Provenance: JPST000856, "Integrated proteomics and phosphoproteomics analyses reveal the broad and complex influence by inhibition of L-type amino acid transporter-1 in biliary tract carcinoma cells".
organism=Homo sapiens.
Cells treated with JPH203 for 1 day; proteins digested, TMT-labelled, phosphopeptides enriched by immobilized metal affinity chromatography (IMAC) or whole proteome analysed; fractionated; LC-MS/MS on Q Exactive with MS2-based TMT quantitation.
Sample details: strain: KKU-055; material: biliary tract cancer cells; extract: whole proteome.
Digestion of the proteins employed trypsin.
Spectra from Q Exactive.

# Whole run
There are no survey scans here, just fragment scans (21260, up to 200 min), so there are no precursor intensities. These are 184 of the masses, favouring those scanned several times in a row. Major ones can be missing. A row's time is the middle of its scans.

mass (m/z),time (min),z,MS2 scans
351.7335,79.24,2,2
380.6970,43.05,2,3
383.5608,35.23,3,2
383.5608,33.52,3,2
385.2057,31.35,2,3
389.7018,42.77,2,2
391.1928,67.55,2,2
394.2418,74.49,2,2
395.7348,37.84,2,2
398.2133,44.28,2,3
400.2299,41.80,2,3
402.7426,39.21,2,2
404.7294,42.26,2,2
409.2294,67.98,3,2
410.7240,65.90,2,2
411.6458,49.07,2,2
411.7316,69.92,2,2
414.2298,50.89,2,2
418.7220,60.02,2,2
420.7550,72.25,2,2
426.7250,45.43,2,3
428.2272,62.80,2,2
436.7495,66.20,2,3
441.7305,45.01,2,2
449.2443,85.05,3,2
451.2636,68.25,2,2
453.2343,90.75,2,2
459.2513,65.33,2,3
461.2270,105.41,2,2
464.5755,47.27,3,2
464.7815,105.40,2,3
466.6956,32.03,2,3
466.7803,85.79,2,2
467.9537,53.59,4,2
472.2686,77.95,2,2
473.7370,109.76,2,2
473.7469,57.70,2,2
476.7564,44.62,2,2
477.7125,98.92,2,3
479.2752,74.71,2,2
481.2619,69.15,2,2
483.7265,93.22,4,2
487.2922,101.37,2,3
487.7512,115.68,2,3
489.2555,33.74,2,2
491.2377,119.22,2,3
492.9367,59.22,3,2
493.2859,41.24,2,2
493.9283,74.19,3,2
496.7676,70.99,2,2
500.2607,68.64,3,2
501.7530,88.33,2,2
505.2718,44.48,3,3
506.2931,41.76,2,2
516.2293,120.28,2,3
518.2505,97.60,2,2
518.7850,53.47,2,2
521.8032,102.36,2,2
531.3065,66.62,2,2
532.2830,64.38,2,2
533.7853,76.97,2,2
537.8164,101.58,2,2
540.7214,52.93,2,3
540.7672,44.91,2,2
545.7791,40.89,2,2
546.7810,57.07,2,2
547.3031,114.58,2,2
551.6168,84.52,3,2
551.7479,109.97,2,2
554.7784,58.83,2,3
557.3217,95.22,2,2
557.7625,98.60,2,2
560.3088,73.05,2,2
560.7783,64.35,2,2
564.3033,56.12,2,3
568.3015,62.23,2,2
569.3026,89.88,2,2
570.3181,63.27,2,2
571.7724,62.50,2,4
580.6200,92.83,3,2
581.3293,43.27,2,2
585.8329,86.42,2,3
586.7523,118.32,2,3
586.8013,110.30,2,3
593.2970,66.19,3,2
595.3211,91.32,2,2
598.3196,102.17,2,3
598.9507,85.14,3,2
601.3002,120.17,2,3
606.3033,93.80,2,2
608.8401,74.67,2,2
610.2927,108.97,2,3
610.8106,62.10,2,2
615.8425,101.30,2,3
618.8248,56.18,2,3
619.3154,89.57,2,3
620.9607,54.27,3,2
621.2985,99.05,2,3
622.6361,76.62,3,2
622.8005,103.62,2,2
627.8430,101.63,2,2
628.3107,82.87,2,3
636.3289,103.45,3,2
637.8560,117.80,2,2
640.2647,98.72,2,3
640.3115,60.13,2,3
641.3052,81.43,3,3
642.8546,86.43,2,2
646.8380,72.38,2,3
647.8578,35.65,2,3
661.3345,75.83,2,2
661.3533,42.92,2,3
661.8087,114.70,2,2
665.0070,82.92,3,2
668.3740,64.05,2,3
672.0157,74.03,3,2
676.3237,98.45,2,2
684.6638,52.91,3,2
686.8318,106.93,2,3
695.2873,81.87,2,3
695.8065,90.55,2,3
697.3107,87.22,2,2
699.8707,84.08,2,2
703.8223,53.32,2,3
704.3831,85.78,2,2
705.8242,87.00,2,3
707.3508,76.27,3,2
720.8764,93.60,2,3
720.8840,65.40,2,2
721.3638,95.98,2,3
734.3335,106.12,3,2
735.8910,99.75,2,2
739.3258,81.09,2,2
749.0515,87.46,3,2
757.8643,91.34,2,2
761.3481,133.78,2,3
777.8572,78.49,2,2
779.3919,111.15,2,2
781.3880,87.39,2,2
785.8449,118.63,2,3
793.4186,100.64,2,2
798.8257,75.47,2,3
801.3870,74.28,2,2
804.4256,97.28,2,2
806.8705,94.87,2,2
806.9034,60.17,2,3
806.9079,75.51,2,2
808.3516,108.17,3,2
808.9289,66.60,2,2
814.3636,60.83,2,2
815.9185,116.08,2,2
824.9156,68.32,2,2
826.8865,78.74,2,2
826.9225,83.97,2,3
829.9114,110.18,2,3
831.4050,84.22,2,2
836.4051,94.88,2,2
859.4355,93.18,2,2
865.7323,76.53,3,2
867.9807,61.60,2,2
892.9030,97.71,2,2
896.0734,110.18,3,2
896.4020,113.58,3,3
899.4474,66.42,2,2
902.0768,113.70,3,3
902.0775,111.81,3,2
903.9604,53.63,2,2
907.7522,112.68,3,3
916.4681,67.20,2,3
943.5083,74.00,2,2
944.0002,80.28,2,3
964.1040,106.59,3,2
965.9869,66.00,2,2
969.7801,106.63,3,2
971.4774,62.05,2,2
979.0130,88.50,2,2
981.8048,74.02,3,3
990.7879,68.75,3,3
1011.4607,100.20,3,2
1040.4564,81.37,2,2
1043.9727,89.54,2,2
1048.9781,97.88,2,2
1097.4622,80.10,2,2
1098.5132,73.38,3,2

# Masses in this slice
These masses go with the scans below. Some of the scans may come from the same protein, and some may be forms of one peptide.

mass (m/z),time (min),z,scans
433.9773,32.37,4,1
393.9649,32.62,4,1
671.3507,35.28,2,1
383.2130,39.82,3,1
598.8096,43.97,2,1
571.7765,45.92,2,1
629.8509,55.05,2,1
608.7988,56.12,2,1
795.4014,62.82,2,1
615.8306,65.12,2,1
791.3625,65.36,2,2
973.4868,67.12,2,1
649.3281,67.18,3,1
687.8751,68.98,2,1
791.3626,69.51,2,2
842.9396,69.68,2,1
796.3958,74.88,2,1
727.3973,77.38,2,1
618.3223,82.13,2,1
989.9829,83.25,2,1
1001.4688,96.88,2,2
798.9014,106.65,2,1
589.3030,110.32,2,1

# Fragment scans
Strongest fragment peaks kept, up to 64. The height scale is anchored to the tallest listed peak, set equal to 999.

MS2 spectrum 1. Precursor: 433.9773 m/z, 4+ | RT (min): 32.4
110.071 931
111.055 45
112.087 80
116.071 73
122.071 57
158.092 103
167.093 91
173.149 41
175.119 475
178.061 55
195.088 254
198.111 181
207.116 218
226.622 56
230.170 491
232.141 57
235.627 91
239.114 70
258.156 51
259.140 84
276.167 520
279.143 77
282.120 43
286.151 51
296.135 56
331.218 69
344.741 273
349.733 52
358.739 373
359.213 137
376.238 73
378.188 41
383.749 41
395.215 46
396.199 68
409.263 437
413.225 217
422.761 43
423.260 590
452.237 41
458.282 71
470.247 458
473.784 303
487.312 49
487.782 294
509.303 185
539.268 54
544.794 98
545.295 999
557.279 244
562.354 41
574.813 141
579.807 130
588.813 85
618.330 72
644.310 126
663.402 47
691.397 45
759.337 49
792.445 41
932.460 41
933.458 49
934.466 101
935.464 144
Suggested sequence: [+229.1629]-EK[+229.1629]EEDSSGHTR
Confidence: 0.99
Peak assignments:
545.295,b5++
110.071,H immonium
423.260,b3++
276.167,y2
230.170,intact tag
175.119,y1
470.247,y4
358.739,b2++
487.782,b4++
195.088,internal GH
557.279,y5
207.116,y3++
413.225,y3
198.111,y3-H2O++
359.213,b1
579.807,b6-H2O++
644.310,y6
158.092,y1-NH3
235.627,y4++
167.093,internal GH-CO
588.813,b6++
259.140,y2-NH3
112.087,R-NH3 immonium
279.143,y5++
239.114,internal HT
331.218,a1
396.199,y3-NH3
226.622,y4-H2O++
296.135,internal GHT
539.268,y5-H2O
349.733,b2-H2O++
258.156,y2-H2O
759.337,y7
395.215,y3-H2O
282.120,internal SGH
452.237,y4-H2O

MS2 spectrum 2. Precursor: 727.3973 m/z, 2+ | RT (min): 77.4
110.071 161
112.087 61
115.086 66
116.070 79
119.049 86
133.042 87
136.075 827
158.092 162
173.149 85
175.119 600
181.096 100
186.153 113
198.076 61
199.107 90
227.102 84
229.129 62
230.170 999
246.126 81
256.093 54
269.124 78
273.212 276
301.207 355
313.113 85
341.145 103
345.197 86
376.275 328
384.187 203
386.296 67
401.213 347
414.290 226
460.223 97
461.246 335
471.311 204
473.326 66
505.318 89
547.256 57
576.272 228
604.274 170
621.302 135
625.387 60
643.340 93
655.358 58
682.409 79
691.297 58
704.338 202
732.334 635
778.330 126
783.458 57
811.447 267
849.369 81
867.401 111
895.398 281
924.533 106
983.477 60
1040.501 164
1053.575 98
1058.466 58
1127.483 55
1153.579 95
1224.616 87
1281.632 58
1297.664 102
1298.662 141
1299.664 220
Suggested sequence: [+229.1629]-ALGPGGELEPER
Confidence: 0.99
Peak assignments:
230.170,intact tag
175.119,y1
301.207,b1
401.213,y3
273.212,a1
811.447,b7
414.290,b2
471.311,b3
384.187,y3-NH3
1040.501,y10
158.092,y1-NH3
924.533,b8
341.145,internal PGGE
1053.575,b9
1153.579,y11
643.340,y5
682.409,b6
269.124,internal GPGG
386.296,a2
112.087,R-NH3 immonium
983.477,y9
625.387,b5
783.458,a7

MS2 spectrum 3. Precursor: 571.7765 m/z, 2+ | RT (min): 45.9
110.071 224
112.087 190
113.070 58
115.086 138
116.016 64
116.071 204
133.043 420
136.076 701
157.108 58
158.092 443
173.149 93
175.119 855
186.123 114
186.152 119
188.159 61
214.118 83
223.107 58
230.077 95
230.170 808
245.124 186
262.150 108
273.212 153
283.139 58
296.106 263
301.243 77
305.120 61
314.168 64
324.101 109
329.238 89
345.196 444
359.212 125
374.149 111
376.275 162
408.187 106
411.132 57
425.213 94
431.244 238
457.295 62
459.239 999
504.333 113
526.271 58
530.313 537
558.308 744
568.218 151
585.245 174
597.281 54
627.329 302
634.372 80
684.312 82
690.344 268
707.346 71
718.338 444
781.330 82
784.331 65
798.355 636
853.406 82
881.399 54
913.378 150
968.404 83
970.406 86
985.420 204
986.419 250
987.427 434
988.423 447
Suggested sequence: [+229.1629]-DNVC[+57.0215]YSR
Confidence: 0.99
Peak assignments:
459.239,b2
175.119,y1
230.170,intact tag
558.308,b3
136.076,Y immonium
798.355,y6
530.313,a3
345.196,b1
718.338,b4
158.092,y1-NH3
133.043,C(cam) immonium
690.344,a4
296.106,internal C[+57.0215]Y-CO
431.244,a2
112.087,R-NH3 immonium
245.124,y2-NH3
585.245,y4
568.218,y4-NH3
186.123,internal NV-CO
374.149,internal NVC[+57.0215]
324.101,internal C[+57.0215]Y
262.150,y2
408.187,y3-NH3
425.213,y3
214.118,internal NV
853.406,a5
684.312,y5
781.330,y6-NH3
157.108,y1-H2O
411.132,internal C[+57.0215]YS
881.399,b5

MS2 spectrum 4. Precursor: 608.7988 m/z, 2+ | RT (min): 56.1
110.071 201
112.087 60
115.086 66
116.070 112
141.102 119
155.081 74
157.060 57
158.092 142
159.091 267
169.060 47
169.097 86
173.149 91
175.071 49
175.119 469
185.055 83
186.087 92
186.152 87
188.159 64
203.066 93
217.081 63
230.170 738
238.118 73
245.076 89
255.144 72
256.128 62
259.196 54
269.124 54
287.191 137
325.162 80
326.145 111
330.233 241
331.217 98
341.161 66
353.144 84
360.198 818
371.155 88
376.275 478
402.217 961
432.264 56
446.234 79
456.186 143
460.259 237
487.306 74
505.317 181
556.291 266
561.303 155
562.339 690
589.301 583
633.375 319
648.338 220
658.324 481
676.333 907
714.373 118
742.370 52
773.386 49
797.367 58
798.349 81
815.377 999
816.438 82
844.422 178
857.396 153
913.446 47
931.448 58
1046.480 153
Suggested sequence: [+229.1629]-GDPGWN[+0.9840]GQR
Confidence: 0.99
Peak assignments:
815.377,y7
402.217,b2
360.198,y3
230.170,intact tag
175.119,y1
159.091,W immonium
556.291,b4
857.396,b6
456.186,internal DPGW
158.092,y1-NH3
287.191,b1
714.373,a5
798.349,y7-NH3
238.118,y4++
341.161,internal PGW
112.087,R-NH3 immonium
259.196,a1
742.370,b5

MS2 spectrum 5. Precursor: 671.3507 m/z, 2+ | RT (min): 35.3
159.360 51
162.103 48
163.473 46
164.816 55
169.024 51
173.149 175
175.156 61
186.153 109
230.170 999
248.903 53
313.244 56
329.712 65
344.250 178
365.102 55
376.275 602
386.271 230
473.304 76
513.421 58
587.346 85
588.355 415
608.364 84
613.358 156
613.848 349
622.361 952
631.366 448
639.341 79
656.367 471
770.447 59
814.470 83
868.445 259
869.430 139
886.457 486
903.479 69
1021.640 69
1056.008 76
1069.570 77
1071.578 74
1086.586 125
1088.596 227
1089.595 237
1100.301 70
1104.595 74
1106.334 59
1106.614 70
Suggested sequence: [+229.1629]-RSNS[+79.9663]PDK[+229.1629]
Confidence: 0.95
Peak assignments:
230.170,intact tag
622.361,prec-H3PO4++
376.275,y1
656.367,b4-H3PO4
588.355,y3
868.445,b6-H3PO4
386.271,b1
587.346,b3
473.304,b2

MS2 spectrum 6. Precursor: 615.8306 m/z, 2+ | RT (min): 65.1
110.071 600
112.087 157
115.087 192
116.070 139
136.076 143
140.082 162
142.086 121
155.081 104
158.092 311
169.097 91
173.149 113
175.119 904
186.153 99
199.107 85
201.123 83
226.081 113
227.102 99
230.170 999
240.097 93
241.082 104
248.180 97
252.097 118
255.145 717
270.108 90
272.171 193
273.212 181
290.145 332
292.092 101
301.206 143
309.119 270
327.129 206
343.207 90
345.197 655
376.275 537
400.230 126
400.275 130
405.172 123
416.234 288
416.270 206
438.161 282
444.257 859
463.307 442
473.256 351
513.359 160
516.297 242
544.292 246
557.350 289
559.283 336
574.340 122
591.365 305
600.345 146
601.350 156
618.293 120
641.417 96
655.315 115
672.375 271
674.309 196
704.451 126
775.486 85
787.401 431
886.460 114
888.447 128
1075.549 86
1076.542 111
Suggested sequence: [+229.1629]-DVLN[+0.9840]DTAPR
Confidence: 0.98
Peak assignments:
230.170,intact tag
175.119,y1
255.145,y2-NH3
345.197,b1
787.401,b5
559.283,y5
158.092,y1-NH3
557.350,b3
672.375,b4
416.270,a2
674.309,y6
272.171,y2
112.087,R-NH3 immonium
888.447,b6
886.460,y8
343.207,y3

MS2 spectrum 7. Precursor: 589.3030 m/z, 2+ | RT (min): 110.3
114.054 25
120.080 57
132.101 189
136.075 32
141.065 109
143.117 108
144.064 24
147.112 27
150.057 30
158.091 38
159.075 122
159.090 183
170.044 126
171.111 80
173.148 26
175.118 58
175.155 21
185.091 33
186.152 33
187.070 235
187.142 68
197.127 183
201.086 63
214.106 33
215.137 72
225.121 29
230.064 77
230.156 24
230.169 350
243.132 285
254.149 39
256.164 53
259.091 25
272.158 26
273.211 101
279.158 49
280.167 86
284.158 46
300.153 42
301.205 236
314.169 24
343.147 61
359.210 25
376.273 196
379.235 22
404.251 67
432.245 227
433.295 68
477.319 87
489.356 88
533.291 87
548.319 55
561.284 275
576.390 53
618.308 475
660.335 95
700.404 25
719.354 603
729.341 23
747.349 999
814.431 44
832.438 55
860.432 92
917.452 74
Suggested sequence: [+229.1629]-AMEGELGEL
Confidence: 0.99
Peak assignments:
747.349,b5
719.354,a5
618.308,b4
230.169,intact tag
243.132,y2-H2O
561.284,b3
301.205,b1
187.070,internal EG
432.245,b2
132.101,y1
159.075,internal EG-CO
143.117,internal LG-CO
273.211,a1
860.432,b6
533.291,a3
171.111,internal LG
917.452,b7
404.251,a2
832.438,a6
300.153,y3-H2O
729.341,b5-H2O

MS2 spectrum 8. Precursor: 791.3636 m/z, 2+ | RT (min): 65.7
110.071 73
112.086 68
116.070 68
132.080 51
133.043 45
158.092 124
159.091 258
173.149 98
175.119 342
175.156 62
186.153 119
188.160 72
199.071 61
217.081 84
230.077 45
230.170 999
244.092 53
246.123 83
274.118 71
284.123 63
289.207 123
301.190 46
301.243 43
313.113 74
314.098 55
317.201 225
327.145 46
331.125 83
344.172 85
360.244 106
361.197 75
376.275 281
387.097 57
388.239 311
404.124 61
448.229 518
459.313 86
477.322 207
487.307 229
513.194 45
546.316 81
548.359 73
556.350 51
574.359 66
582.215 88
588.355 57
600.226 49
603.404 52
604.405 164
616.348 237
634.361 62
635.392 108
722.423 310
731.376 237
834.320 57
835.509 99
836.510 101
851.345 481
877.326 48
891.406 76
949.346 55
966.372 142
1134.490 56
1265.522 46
Suggested sequence: [+229.1629]-SAVEN[+0.9840]C[+57.0215]QDSWR
Confidence: 0.99
Peak assignments:
230.170,intact tag
448.229,y3
851.345,y6
175.119,y1
388.239,b2
159.091,W immonium
731.376,b5
616.348,b4
487.307,b3
317.201,b1
966.372,y7
158.092,y1-NH3
289.207,a1
360.244,a2
459.313,a3
344.172,y2-NH3
331.125,internal QDS
246.123,internal SW-CO
891.406,b6
361.197,y2
313.113,internal QDS-H2O
274.118,internal SW
112.086,R-NH3 immonium
404.124,internal N[+0.9840]C[+57.0215]Q
588.355,a4
834.320,y6-NH3
1134.490,b8
949.346,y7-NH3
244.092,internal QD
1265.522,y10
133.043,C(cam) immonium

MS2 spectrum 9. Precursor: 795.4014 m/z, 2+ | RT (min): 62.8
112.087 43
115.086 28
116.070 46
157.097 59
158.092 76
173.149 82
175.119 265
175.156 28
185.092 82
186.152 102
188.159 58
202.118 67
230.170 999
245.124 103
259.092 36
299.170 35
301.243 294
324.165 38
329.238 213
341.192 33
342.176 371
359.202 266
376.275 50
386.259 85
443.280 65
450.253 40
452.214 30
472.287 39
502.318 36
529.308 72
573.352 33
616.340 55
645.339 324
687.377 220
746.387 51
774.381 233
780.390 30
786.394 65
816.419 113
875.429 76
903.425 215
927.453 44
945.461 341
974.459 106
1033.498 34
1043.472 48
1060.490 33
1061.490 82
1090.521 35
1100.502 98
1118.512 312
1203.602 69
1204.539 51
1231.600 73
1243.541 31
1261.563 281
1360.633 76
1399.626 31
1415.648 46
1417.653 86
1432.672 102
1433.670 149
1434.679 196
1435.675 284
Suggested sequence: [+229.1629]-VGGSDEEASGIPSR
Confidence: 0.99
Peak assignments:
230.170,intact tag
342.176,y3-NH3
945.461,y9
645.339,b5
1118.512,b10
301.243,a1
1261.563,y13
359.202,y3
175.119,y1
774.381,b6
687.377,y7
903.425,b7
329.238,b1
816.419,y8
974.459,b8
245.124,y2-NH3
1100.502,b10-H2O
386.259,b2
185.092,internal PS
1061.490,b9
158.092,y1-NH3
875.429,a7
1231.600,b11
529.308,y5
1203.602,a11
786.394,prec-H2O++
443.280,b3
157.097,internal PS-CO
616.340,y6
746.387,a6
1204.539,y12
1043.472,b9-H2O
927.453,y9-H2O
112.087,R-NH3 immonium
472.287,y4
259.092,internal EE
1090.521,a10
1033.498,a9
1060.490,y10
341.192,y3-H2O
1243.541,y13-H2O

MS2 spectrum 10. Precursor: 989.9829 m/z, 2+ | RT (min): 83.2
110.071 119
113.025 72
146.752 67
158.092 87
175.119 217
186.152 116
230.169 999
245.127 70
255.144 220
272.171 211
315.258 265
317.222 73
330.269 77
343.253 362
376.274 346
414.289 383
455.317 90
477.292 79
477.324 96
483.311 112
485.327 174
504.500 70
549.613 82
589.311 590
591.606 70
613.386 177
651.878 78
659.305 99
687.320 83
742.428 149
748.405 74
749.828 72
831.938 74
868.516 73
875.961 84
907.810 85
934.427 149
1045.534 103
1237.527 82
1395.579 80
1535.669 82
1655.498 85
Suggested sequence: [+229.1629]-LAAQESSETEDMSVPR
Confidence: 0.99
Peak assignments:
230.169,intact tag
589.311,y5
414.289,b2
343.253,b1
315.258,a1
255.144,y2-NH3
175.119,y1
272.171,y2
613.386,b4
485.327,b3
742.428,b5
934.427,y8
1045.534,b8
158.092,y1-NH3
1237.527,y11

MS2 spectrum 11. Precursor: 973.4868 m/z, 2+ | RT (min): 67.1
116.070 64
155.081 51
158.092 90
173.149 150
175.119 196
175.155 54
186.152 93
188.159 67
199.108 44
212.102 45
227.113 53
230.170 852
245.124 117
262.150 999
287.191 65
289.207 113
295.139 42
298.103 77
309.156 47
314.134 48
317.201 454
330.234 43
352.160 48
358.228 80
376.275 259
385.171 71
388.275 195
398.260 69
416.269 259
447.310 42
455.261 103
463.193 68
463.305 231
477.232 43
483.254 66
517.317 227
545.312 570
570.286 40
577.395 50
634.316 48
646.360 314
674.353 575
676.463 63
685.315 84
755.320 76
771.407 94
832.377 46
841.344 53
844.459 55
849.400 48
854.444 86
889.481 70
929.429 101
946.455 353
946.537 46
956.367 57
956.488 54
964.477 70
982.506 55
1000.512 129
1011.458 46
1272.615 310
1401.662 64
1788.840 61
Suggested sequence: [+229.1629]-SVEEPTQPGGTGLSDSR
Confidence: 0.99
Peak assignments:
262.150,y2
230.170,intact tag
674.353,b4
545.312,b3
317.201,b1
946.455,y10
646.360,a4
1272.615,y13
416.269,b2
517.317,a3
175.119,y1
388.275,a2
1000.512,b7
245.124,y2-NH3
289.207,a1
929.429,y10-NH3
771.407,b5
158.092,y1-NH3
854.444,b6-H2O
964.477,prec-H2O++
398.260,b2-H2O
483.254,internal PGGTGL
1401.662,y14
982.506,b7-H2O
155.081,internal PG
849.400,y9
634.316,y6
832.377,y9-NH3
212.102,internal PGG
199.108,internal PT

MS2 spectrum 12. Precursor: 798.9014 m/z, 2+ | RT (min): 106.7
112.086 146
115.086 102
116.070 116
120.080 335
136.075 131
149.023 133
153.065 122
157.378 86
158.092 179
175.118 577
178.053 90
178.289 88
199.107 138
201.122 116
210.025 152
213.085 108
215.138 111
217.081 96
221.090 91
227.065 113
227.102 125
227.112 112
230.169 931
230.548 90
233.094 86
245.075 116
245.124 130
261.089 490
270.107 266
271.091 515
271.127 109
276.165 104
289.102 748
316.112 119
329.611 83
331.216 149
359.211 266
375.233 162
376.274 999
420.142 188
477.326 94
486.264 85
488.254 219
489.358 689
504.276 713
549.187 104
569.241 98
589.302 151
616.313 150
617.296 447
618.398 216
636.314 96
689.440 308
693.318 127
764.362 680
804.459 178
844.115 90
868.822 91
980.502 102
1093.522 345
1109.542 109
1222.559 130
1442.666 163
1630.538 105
Suggested sequence: [+229.1629]-EEEFLTN[+0.9840]ELSR
Confidence: 0.99
Peak assignments:
230.169,intact tag
504.276,y4
764.362,b4
175.118,y1
617.296,b3
1093.522,b7
120.080,F immonium
359.211,b1
488.254,b2
158.092,y1-NH3
375.233,y3
589.302,a3
331.216,a1
112.086,R-NH3 immonium
1222.559,b8
245.124,y2-NH3
1109.542,y9
980.502,y8
486.264,y4-H2O

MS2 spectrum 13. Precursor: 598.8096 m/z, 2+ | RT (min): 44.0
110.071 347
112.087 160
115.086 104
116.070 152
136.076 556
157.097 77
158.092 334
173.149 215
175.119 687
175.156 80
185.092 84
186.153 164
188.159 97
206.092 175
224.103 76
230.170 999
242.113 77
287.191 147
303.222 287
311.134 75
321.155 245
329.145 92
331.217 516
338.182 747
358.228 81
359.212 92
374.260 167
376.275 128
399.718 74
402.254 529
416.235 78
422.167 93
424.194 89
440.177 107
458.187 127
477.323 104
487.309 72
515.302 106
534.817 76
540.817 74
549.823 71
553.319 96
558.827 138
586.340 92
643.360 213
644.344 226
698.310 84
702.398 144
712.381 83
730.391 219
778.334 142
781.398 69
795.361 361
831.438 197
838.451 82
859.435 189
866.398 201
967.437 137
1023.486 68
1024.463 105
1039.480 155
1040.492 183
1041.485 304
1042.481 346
Suggested sequence: [+229.1629]-TAPSGSEYR
Confidence: 0.99
Peak assignments:
230.170,intact tag
338.182,y2
175.119,y1
136.076,Y immonium
402.254,b2
331.217,b1
795.361,y7
158.092,y1-NH3
303.222,a1
321.155,y2-NH3
730.391,b6
643.360,b5
866.398,y8
831.438,a7
859.435,b7
374.260,a2
112.087,R-NH3 immonium
702.398,a6
778.334,y7-NH3
458.187,internal PSGSE
329.145,internal PSGS
586.340,b4
698.310,y6
185.092,internal PS
712.381,b6-H2O
242.113,internal PSG
157.097,internal PS-CO
224.103,internal PSG-H2O

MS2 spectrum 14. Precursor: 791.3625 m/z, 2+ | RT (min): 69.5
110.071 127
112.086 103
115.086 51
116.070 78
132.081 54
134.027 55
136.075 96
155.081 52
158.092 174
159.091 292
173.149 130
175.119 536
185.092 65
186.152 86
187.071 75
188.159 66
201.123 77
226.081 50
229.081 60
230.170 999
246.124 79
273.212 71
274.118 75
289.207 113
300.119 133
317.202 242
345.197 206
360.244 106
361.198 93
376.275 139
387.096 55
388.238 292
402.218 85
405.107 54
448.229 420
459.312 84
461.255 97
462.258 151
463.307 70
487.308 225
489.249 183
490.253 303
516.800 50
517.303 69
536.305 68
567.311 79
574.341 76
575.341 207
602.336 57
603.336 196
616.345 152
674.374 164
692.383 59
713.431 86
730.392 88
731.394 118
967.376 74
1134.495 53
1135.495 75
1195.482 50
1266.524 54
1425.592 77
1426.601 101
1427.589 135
The same precursor as scan 8, but 4 min later. A modification may sit on another residue here, which would move the fragments between the two sites. Shared peaks include that scan's b1, b2, b3, b4, b8, y1, y2 and y3.
Suggested sequence: [+229.1629]-SAVENC[+57.0215]Q[+0.9840]DSWR
Confidence: 0.90
Other candidates: [+229.1629]-SAVEN[+0.9840]C[+57.0215]QDSWR [0.05]
Peak assignments (best match):
230.170,intact tag
175.119,y1
448.229,y3
159.091,W immonium
388.238,b2
317.202,b1
487.308,b3
158.092,y1-NH3
616.345,b4
289.207,a1
360.244,a2
112.086,R-NH3 immonium
361.198,y2
730.392,b5
459.312,a3
405.107,internal C[+57.0215]Q[+0.9840]D
1134.495,b8

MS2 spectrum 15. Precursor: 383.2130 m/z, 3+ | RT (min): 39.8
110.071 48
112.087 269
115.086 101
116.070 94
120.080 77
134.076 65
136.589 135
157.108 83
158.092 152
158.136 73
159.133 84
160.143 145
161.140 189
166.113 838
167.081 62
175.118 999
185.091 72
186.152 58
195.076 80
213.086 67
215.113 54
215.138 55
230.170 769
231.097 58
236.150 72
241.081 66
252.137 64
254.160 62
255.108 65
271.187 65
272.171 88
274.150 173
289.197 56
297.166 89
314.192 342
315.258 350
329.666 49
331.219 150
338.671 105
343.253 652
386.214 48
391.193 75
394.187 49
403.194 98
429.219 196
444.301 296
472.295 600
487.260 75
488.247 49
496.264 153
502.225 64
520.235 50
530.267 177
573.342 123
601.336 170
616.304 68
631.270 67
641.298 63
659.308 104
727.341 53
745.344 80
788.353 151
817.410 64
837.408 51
Suggested sequence: [+229.1629]-LEETDRR
Confidence: 0.99
Peak assignments:
175.118,y1
166.113,y2++
230.170,intact tag
343.253,b1
472.295,b2
315.258,a1
314.192,y2-NH3
444.301,a2
112.087,R-NH3 immonium
429.219,y3-NH3
530.267,y4-NH3
274.150,y4++
601.336,b3
158.092,y1-NH3
788.353,y6-NH3
331.219,y2
573.342,a3
338.671,y5++
659.308,y5-NH3
403.194,y6++
157.108,y1-H2O
487.260,b6++
213.086,internal ET-H2O
502.225,internal ETDR
817.410,b5
231.097,internal ET
215.113,y3-NH3++
329.666,y5-H2O++
394.187,y6-H2O++

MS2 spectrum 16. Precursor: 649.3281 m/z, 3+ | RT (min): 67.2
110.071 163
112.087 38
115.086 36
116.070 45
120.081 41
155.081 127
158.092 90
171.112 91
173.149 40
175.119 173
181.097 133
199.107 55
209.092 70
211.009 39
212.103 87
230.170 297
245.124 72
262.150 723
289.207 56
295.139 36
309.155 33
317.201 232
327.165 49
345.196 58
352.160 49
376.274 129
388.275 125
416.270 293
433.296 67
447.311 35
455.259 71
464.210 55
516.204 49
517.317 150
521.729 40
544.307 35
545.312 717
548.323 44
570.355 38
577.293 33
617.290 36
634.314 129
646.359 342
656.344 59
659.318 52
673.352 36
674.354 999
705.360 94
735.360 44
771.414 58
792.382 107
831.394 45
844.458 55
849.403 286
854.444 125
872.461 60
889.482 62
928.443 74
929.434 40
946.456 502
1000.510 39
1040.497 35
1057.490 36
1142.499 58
The same neutral mass as scan 11, at another charge and at about the same time. The peaks in common include that scan's b3, b4, b7, y1, y2, y6, y9 and y10.
Suggested sequence: [+229.1629]-SVEEPTQPGGTGLSDSR
Confidence: 0.99
Peak assignments:
674.354,b4
262.150,y2
545.312,b3
946.456,y10
646.359,a4
230.170,intact tag
416.270,b2
849.403,y9
317.201,b1
175.119,y1
517.317,a3
181.097,internal PT-H2O
634.314,y6
155.081,internal PG
388.275,a2
854.444,b6-H2O
792.382,y8
171.112,internal GL
158.092,y1-NH3
212.103,internal PGG
928.443,y10-H2O
245.124,y2-NH3
872.461,b6
656.344,b4-H2O
289.207,a1
464.210,y4
199.107,internal PT
844.458,a6
327.165,internal PTQ
831.394,y9-H2O
735.360,y7
929.434,y10-NH3
1000.510,b7
112.087,R-NH3 immonium
617.290,y6-NH3
1057.490,y11-NH3
309.155,internal PTQ-H2O
577.293,y5

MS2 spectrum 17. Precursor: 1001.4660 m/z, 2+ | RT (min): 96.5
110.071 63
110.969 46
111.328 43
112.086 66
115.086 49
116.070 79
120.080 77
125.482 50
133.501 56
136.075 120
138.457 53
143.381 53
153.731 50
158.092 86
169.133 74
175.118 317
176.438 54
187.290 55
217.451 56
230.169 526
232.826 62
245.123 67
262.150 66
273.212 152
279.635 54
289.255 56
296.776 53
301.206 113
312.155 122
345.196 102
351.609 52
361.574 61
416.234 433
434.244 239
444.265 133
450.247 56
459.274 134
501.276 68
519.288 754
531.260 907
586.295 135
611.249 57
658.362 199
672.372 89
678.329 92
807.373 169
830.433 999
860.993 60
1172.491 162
Suggested sequence: [+229.1629]-ADN[+0.9840]FEYSDPVDGSISR
Confidence: 0.99
Peak assignments:
830.433,y8
531.260,b3
519.288,y5
230.169,intact tag
416.234,b2
175.118,y1
807.373,b5
1172.491,b8
273.212,a1
312.155,internal DPV
136.075,Y immonium
301.206,b1
678.329,b4
158.092,y1-NH3
120.080,F immonium
501.276,y5-H2O
245.123,y2-NH3
112.086,R-NH3 immonium
262.150,y2

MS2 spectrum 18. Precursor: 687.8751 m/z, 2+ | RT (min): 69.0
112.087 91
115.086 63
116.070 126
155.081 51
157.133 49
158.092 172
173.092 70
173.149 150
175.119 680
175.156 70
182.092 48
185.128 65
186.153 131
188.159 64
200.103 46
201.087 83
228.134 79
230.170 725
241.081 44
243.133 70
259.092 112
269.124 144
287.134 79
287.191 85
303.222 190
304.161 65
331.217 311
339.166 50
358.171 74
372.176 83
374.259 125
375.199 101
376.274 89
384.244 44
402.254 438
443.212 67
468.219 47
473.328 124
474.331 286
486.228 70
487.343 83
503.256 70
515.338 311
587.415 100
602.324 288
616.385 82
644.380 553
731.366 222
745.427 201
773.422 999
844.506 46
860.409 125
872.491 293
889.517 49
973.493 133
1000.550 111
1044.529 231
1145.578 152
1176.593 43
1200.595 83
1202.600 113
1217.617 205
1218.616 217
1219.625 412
Suggested sequence: [+229.1629]-TAIEEVQAER
Confidence: 0.99
Peak assignments:
773.422,b5
230.170,intact tag
175.119,y1
644.380,b4
402.254,b2
515.338,b3
331.217,b1
872.491,b6
602.324,y5
1044.529,y9
731.366,y6
745.427,a5
303.222,a1
158.092,y1-NH3
973.493,y8
860.409,y7
374.259,a2
259.092,internal EE
1000.550,b7
375.199,y3
112.087,R-NH3 immonium
372.176,internal IEE
487.343,a3
201.087,internal AE
616.385,a4
287.134,y2-NH3
228.134,internal VQ
358.171,y3-NH3
503.256,y4
243.133,internal IE
173.092,internal AE-CO
486.228,y4-NH3
443.212,internal AIEE
185.128,internal AI
304.161,y2
157.133,internal AI-CO
200.103,internal QA
241.081,internal EE-H2O
384.244,b2-H2O

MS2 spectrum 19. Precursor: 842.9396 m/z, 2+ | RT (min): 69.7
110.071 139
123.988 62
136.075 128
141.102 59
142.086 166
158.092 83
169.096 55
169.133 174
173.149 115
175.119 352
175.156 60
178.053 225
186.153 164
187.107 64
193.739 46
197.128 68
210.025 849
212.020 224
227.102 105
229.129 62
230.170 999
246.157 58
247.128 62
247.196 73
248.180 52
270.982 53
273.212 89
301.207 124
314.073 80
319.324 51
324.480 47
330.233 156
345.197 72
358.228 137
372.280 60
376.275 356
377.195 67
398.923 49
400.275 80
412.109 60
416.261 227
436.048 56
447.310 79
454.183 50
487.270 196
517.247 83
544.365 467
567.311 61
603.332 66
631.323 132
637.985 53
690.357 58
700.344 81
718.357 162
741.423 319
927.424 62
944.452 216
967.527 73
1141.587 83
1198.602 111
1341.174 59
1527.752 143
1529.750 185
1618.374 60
Suggested sequence: [+229.1629]-QEGSSPEPVEGLAR
Confidence: 0.99
Peak assignments:
230.170,intact tag
175.119,y1
741.423,y7
416.261,y4
944.452,b7
487.270,b2
718.357,b5
330.233,a1
358.228,b1
631.323,b4
1198.602,y12
158.092,y1-NH3
1141.587,y11
700.344,b5-H2O
967.527,y9
603.332,a4
927.424,b7-NH3
229.129,y2-NH3
567.311,internal PVEGLA
246.157,y2
690.357,a5

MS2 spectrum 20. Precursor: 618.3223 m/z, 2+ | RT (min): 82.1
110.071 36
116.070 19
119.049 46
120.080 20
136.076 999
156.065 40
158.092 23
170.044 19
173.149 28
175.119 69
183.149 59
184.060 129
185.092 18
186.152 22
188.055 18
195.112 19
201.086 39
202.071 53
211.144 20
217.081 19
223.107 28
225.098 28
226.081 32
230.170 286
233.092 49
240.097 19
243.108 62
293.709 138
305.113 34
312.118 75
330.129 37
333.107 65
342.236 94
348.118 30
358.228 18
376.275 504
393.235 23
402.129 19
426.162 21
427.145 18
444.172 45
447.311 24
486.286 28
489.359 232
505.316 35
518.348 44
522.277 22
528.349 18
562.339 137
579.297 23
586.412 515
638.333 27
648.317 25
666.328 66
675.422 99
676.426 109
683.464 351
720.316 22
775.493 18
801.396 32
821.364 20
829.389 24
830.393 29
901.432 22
Suggested sequence: unidentified

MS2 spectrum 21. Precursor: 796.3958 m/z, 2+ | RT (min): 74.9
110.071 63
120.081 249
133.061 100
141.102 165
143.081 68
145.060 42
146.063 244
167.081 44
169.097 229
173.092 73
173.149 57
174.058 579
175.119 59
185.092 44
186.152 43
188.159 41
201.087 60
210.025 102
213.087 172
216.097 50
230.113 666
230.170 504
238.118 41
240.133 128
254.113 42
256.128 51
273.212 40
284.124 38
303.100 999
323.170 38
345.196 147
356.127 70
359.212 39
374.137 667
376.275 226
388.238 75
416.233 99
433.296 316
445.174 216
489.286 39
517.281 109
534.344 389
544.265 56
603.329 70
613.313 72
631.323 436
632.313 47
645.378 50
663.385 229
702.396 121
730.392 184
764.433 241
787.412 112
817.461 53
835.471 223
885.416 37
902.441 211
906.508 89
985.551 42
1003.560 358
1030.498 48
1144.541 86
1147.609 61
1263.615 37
Suggested sequence: [+42.0106]-MEAAGSPAATETGK[+229.1629]
Confidence: 0.99
Peak assignments:
303.100,b2
374.137,b3
174.058,b1
230.170,intact tag
534.344,y3
1003.560,y8
433.296,y2
146.063,a1
764.433,y5
663.385,y4
169.097,internal PA
376.275,y1
835.471,y6
445.174,b4
141.102,internal PA-CO
240.133,internal PAA
906.508,y7
173.092,internal AT
356.127,b3-H2O
143.081,internal AA
1147.609,y10
201.087,internal EA
817.461,y6-H2O
256.128,internal SPA
645.378,y4-H2O
216.097,internal AGS
167.081,internal SP-H2O
185.092,internal SP
145.060,internal GS
985.551,y8-H2O
238.118,internal SPA-H2O

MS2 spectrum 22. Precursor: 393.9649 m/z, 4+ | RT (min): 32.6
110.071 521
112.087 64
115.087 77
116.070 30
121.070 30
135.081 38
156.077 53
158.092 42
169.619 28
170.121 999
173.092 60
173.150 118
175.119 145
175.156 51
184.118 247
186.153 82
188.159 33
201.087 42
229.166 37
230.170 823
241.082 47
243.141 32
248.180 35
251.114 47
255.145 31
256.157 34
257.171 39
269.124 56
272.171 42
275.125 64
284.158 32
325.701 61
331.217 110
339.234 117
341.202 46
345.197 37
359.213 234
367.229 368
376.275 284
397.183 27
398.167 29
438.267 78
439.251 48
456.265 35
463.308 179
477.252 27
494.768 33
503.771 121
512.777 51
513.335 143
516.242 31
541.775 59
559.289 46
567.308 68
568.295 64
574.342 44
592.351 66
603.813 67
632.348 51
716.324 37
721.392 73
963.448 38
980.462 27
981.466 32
Suggested sequence: [+229.1629]-HAEEREESK[+229.1629]
Confidence: 0.99
Peak assignments:
230.170,intact tag
110.071,H immonium
367.229,b1
376.275,y1
184.118,b1++
463.308,y2
503.771,y6++
339.234,a1
438.267,b2
721.392,y4
567.308,b3
603.813,y8++
592.351,y3
112.087,R-NH3 immonium
568.295,y7++
439.251,y5++
559.289,y7-H2O++
574.342,y3-H2O
494.768,y6-H2O++
284.158,b3++

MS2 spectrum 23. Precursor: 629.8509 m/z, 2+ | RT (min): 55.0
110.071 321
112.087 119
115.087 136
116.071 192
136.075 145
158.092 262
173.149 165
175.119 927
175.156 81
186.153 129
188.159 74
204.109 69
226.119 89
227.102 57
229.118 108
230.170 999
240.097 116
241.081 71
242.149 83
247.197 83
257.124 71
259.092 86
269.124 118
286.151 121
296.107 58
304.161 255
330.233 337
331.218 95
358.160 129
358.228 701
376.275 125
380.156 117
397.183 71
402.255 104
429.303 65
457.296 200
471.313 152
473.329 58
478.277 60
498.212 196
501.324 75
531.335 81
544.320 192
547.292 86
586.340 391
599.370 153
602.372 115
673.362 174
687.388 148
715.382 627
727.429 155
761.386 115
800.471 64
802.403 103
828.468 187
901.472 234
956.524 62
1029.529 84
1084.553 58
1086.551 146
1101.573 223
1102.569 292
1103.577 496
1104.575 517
Suggested sequence: [+229.1629]-QVEELQQR
Confidence: 0.99
Peak assignments:
230.170,intact tag
175.119,y1
358.228,b1
715.382,b4
586.340,b3
330.233,a1
158.092,y1-NH3
901.472,y7
457.296,b2
544.320,y4
828.468,b5
673.362,y5
687.388,a4
358.160,internal VEE
286.151,y2-NH3
112.087,R-NH3 immonium
802.403,y6
429.303,a2
800.471,a5
956.524,b6

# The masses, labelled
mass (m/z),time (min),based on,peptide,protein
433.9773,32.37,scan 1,[+229.1629]-EK[+229.1629]EEDSSGHTR,MSH6
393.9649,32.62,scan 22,[+229.1629]-HAEEREESK[+229.1629],KLC2
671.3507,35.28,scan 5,[+229.1629]-RSNS[+79.9663]PDK[+229.1629],CCDC6
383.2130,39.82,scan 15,[+229.1629]-LEETDRR,QARS1
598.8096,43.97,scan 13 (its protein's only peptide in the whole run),[+229.1629]-TAPSGSEYR,PLRG1 (rests on one peptide)
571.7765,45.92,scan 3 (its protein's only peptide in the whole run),[+229.1629]-DNVC[+57.0215]YSR,MRPS18A (rests on one peptide)
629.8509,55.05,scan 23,[+229.1629]-QVEELQQR,PYM1
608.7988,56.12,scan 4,[+229.1629]-GDPGWN[+0.9840]GQR,CHERP
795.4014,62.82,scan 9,[+229.1629]-VGGSDEEASGIPSR,PPAN
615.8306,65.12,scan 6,[+229.1629]-DVLN[+0.9840]DTAPR,QARS1
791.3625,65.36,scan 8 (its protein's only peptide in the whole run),[+229.1629]-SAVEN[+0.9840]C[+57.0215]QDSWR,PGD (rests on one peptide)
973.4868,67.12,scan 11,[+229.1629]-SVEEPTQPGGTGLSDSR,KLC2
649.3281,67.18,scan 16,[+229.1629]-SVEEPTQPGGTGLSDSR,KLC2
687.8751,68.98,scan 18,[+229.1629]-TAIEEVQAER,P3H1
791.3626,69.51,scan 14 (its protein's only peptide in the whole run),[+229.1629]-SAVENC[+57.0215]Q[+0.9840]DSWR (site uncertain),PGD (rests on one peptide)
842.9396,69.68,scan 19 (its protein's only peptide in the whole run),[+229.1629]-QEGSSPEPVEGLAR,BBC3 (rests on one peptide)
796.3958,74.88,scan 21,[+42.0106]-MEAAGSPAATETGK[+229.1629],PYM1
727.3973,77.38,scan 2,[+229.1629]-ALGPGGELEPER,VMA12
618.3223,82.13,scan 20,no label,-
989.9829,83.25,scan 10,[+229.1629]-LAAQESSETEDMSVPR,WASHC2A
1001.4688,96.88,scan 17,[+229.1629]-ADN[+0.9840]FEYSDPVDGSISR,PGM1
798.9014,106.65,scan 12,[+229.1629]-EEEFLTN[+0.9840]ELSR,CCDC6
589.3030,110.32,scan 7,[+229.1629]-AMEGELGEL,VMA12

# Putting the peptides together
- Scans 2 and 7: 2 peptides of Vacuolar ATPase assembly protein VMA12 (VMA12, Q8N511). These scans cover residues 14-25 and 200-208 of its 208 residues.
- Scans 5 and 12: 2 peptides of Coiled-coil domain-containing protein 6 (CCDC6, Q16204). These scans cover residues 137-147 and 416-422 of its 474 residues.
- Scans 6 and 15: 2 peptides of Glutamine--tRNA ligase (QARS1, P47897). These scans cover residues 196-202 and 559-567 of its 775 residues.
- Scans 11, 16 and 22: 2 peptides of Kinesin light chain 2 (KLC2, Q9H0B6). These scans cover residues 414-422 and 589-605 of its 622 residues.
- Scans 21 and 23: 2 peptides of Partner of Y14 and mago (PYM1, Q9BRP8). These scans cover residues 1-14 and 163-170 of its 204 residues.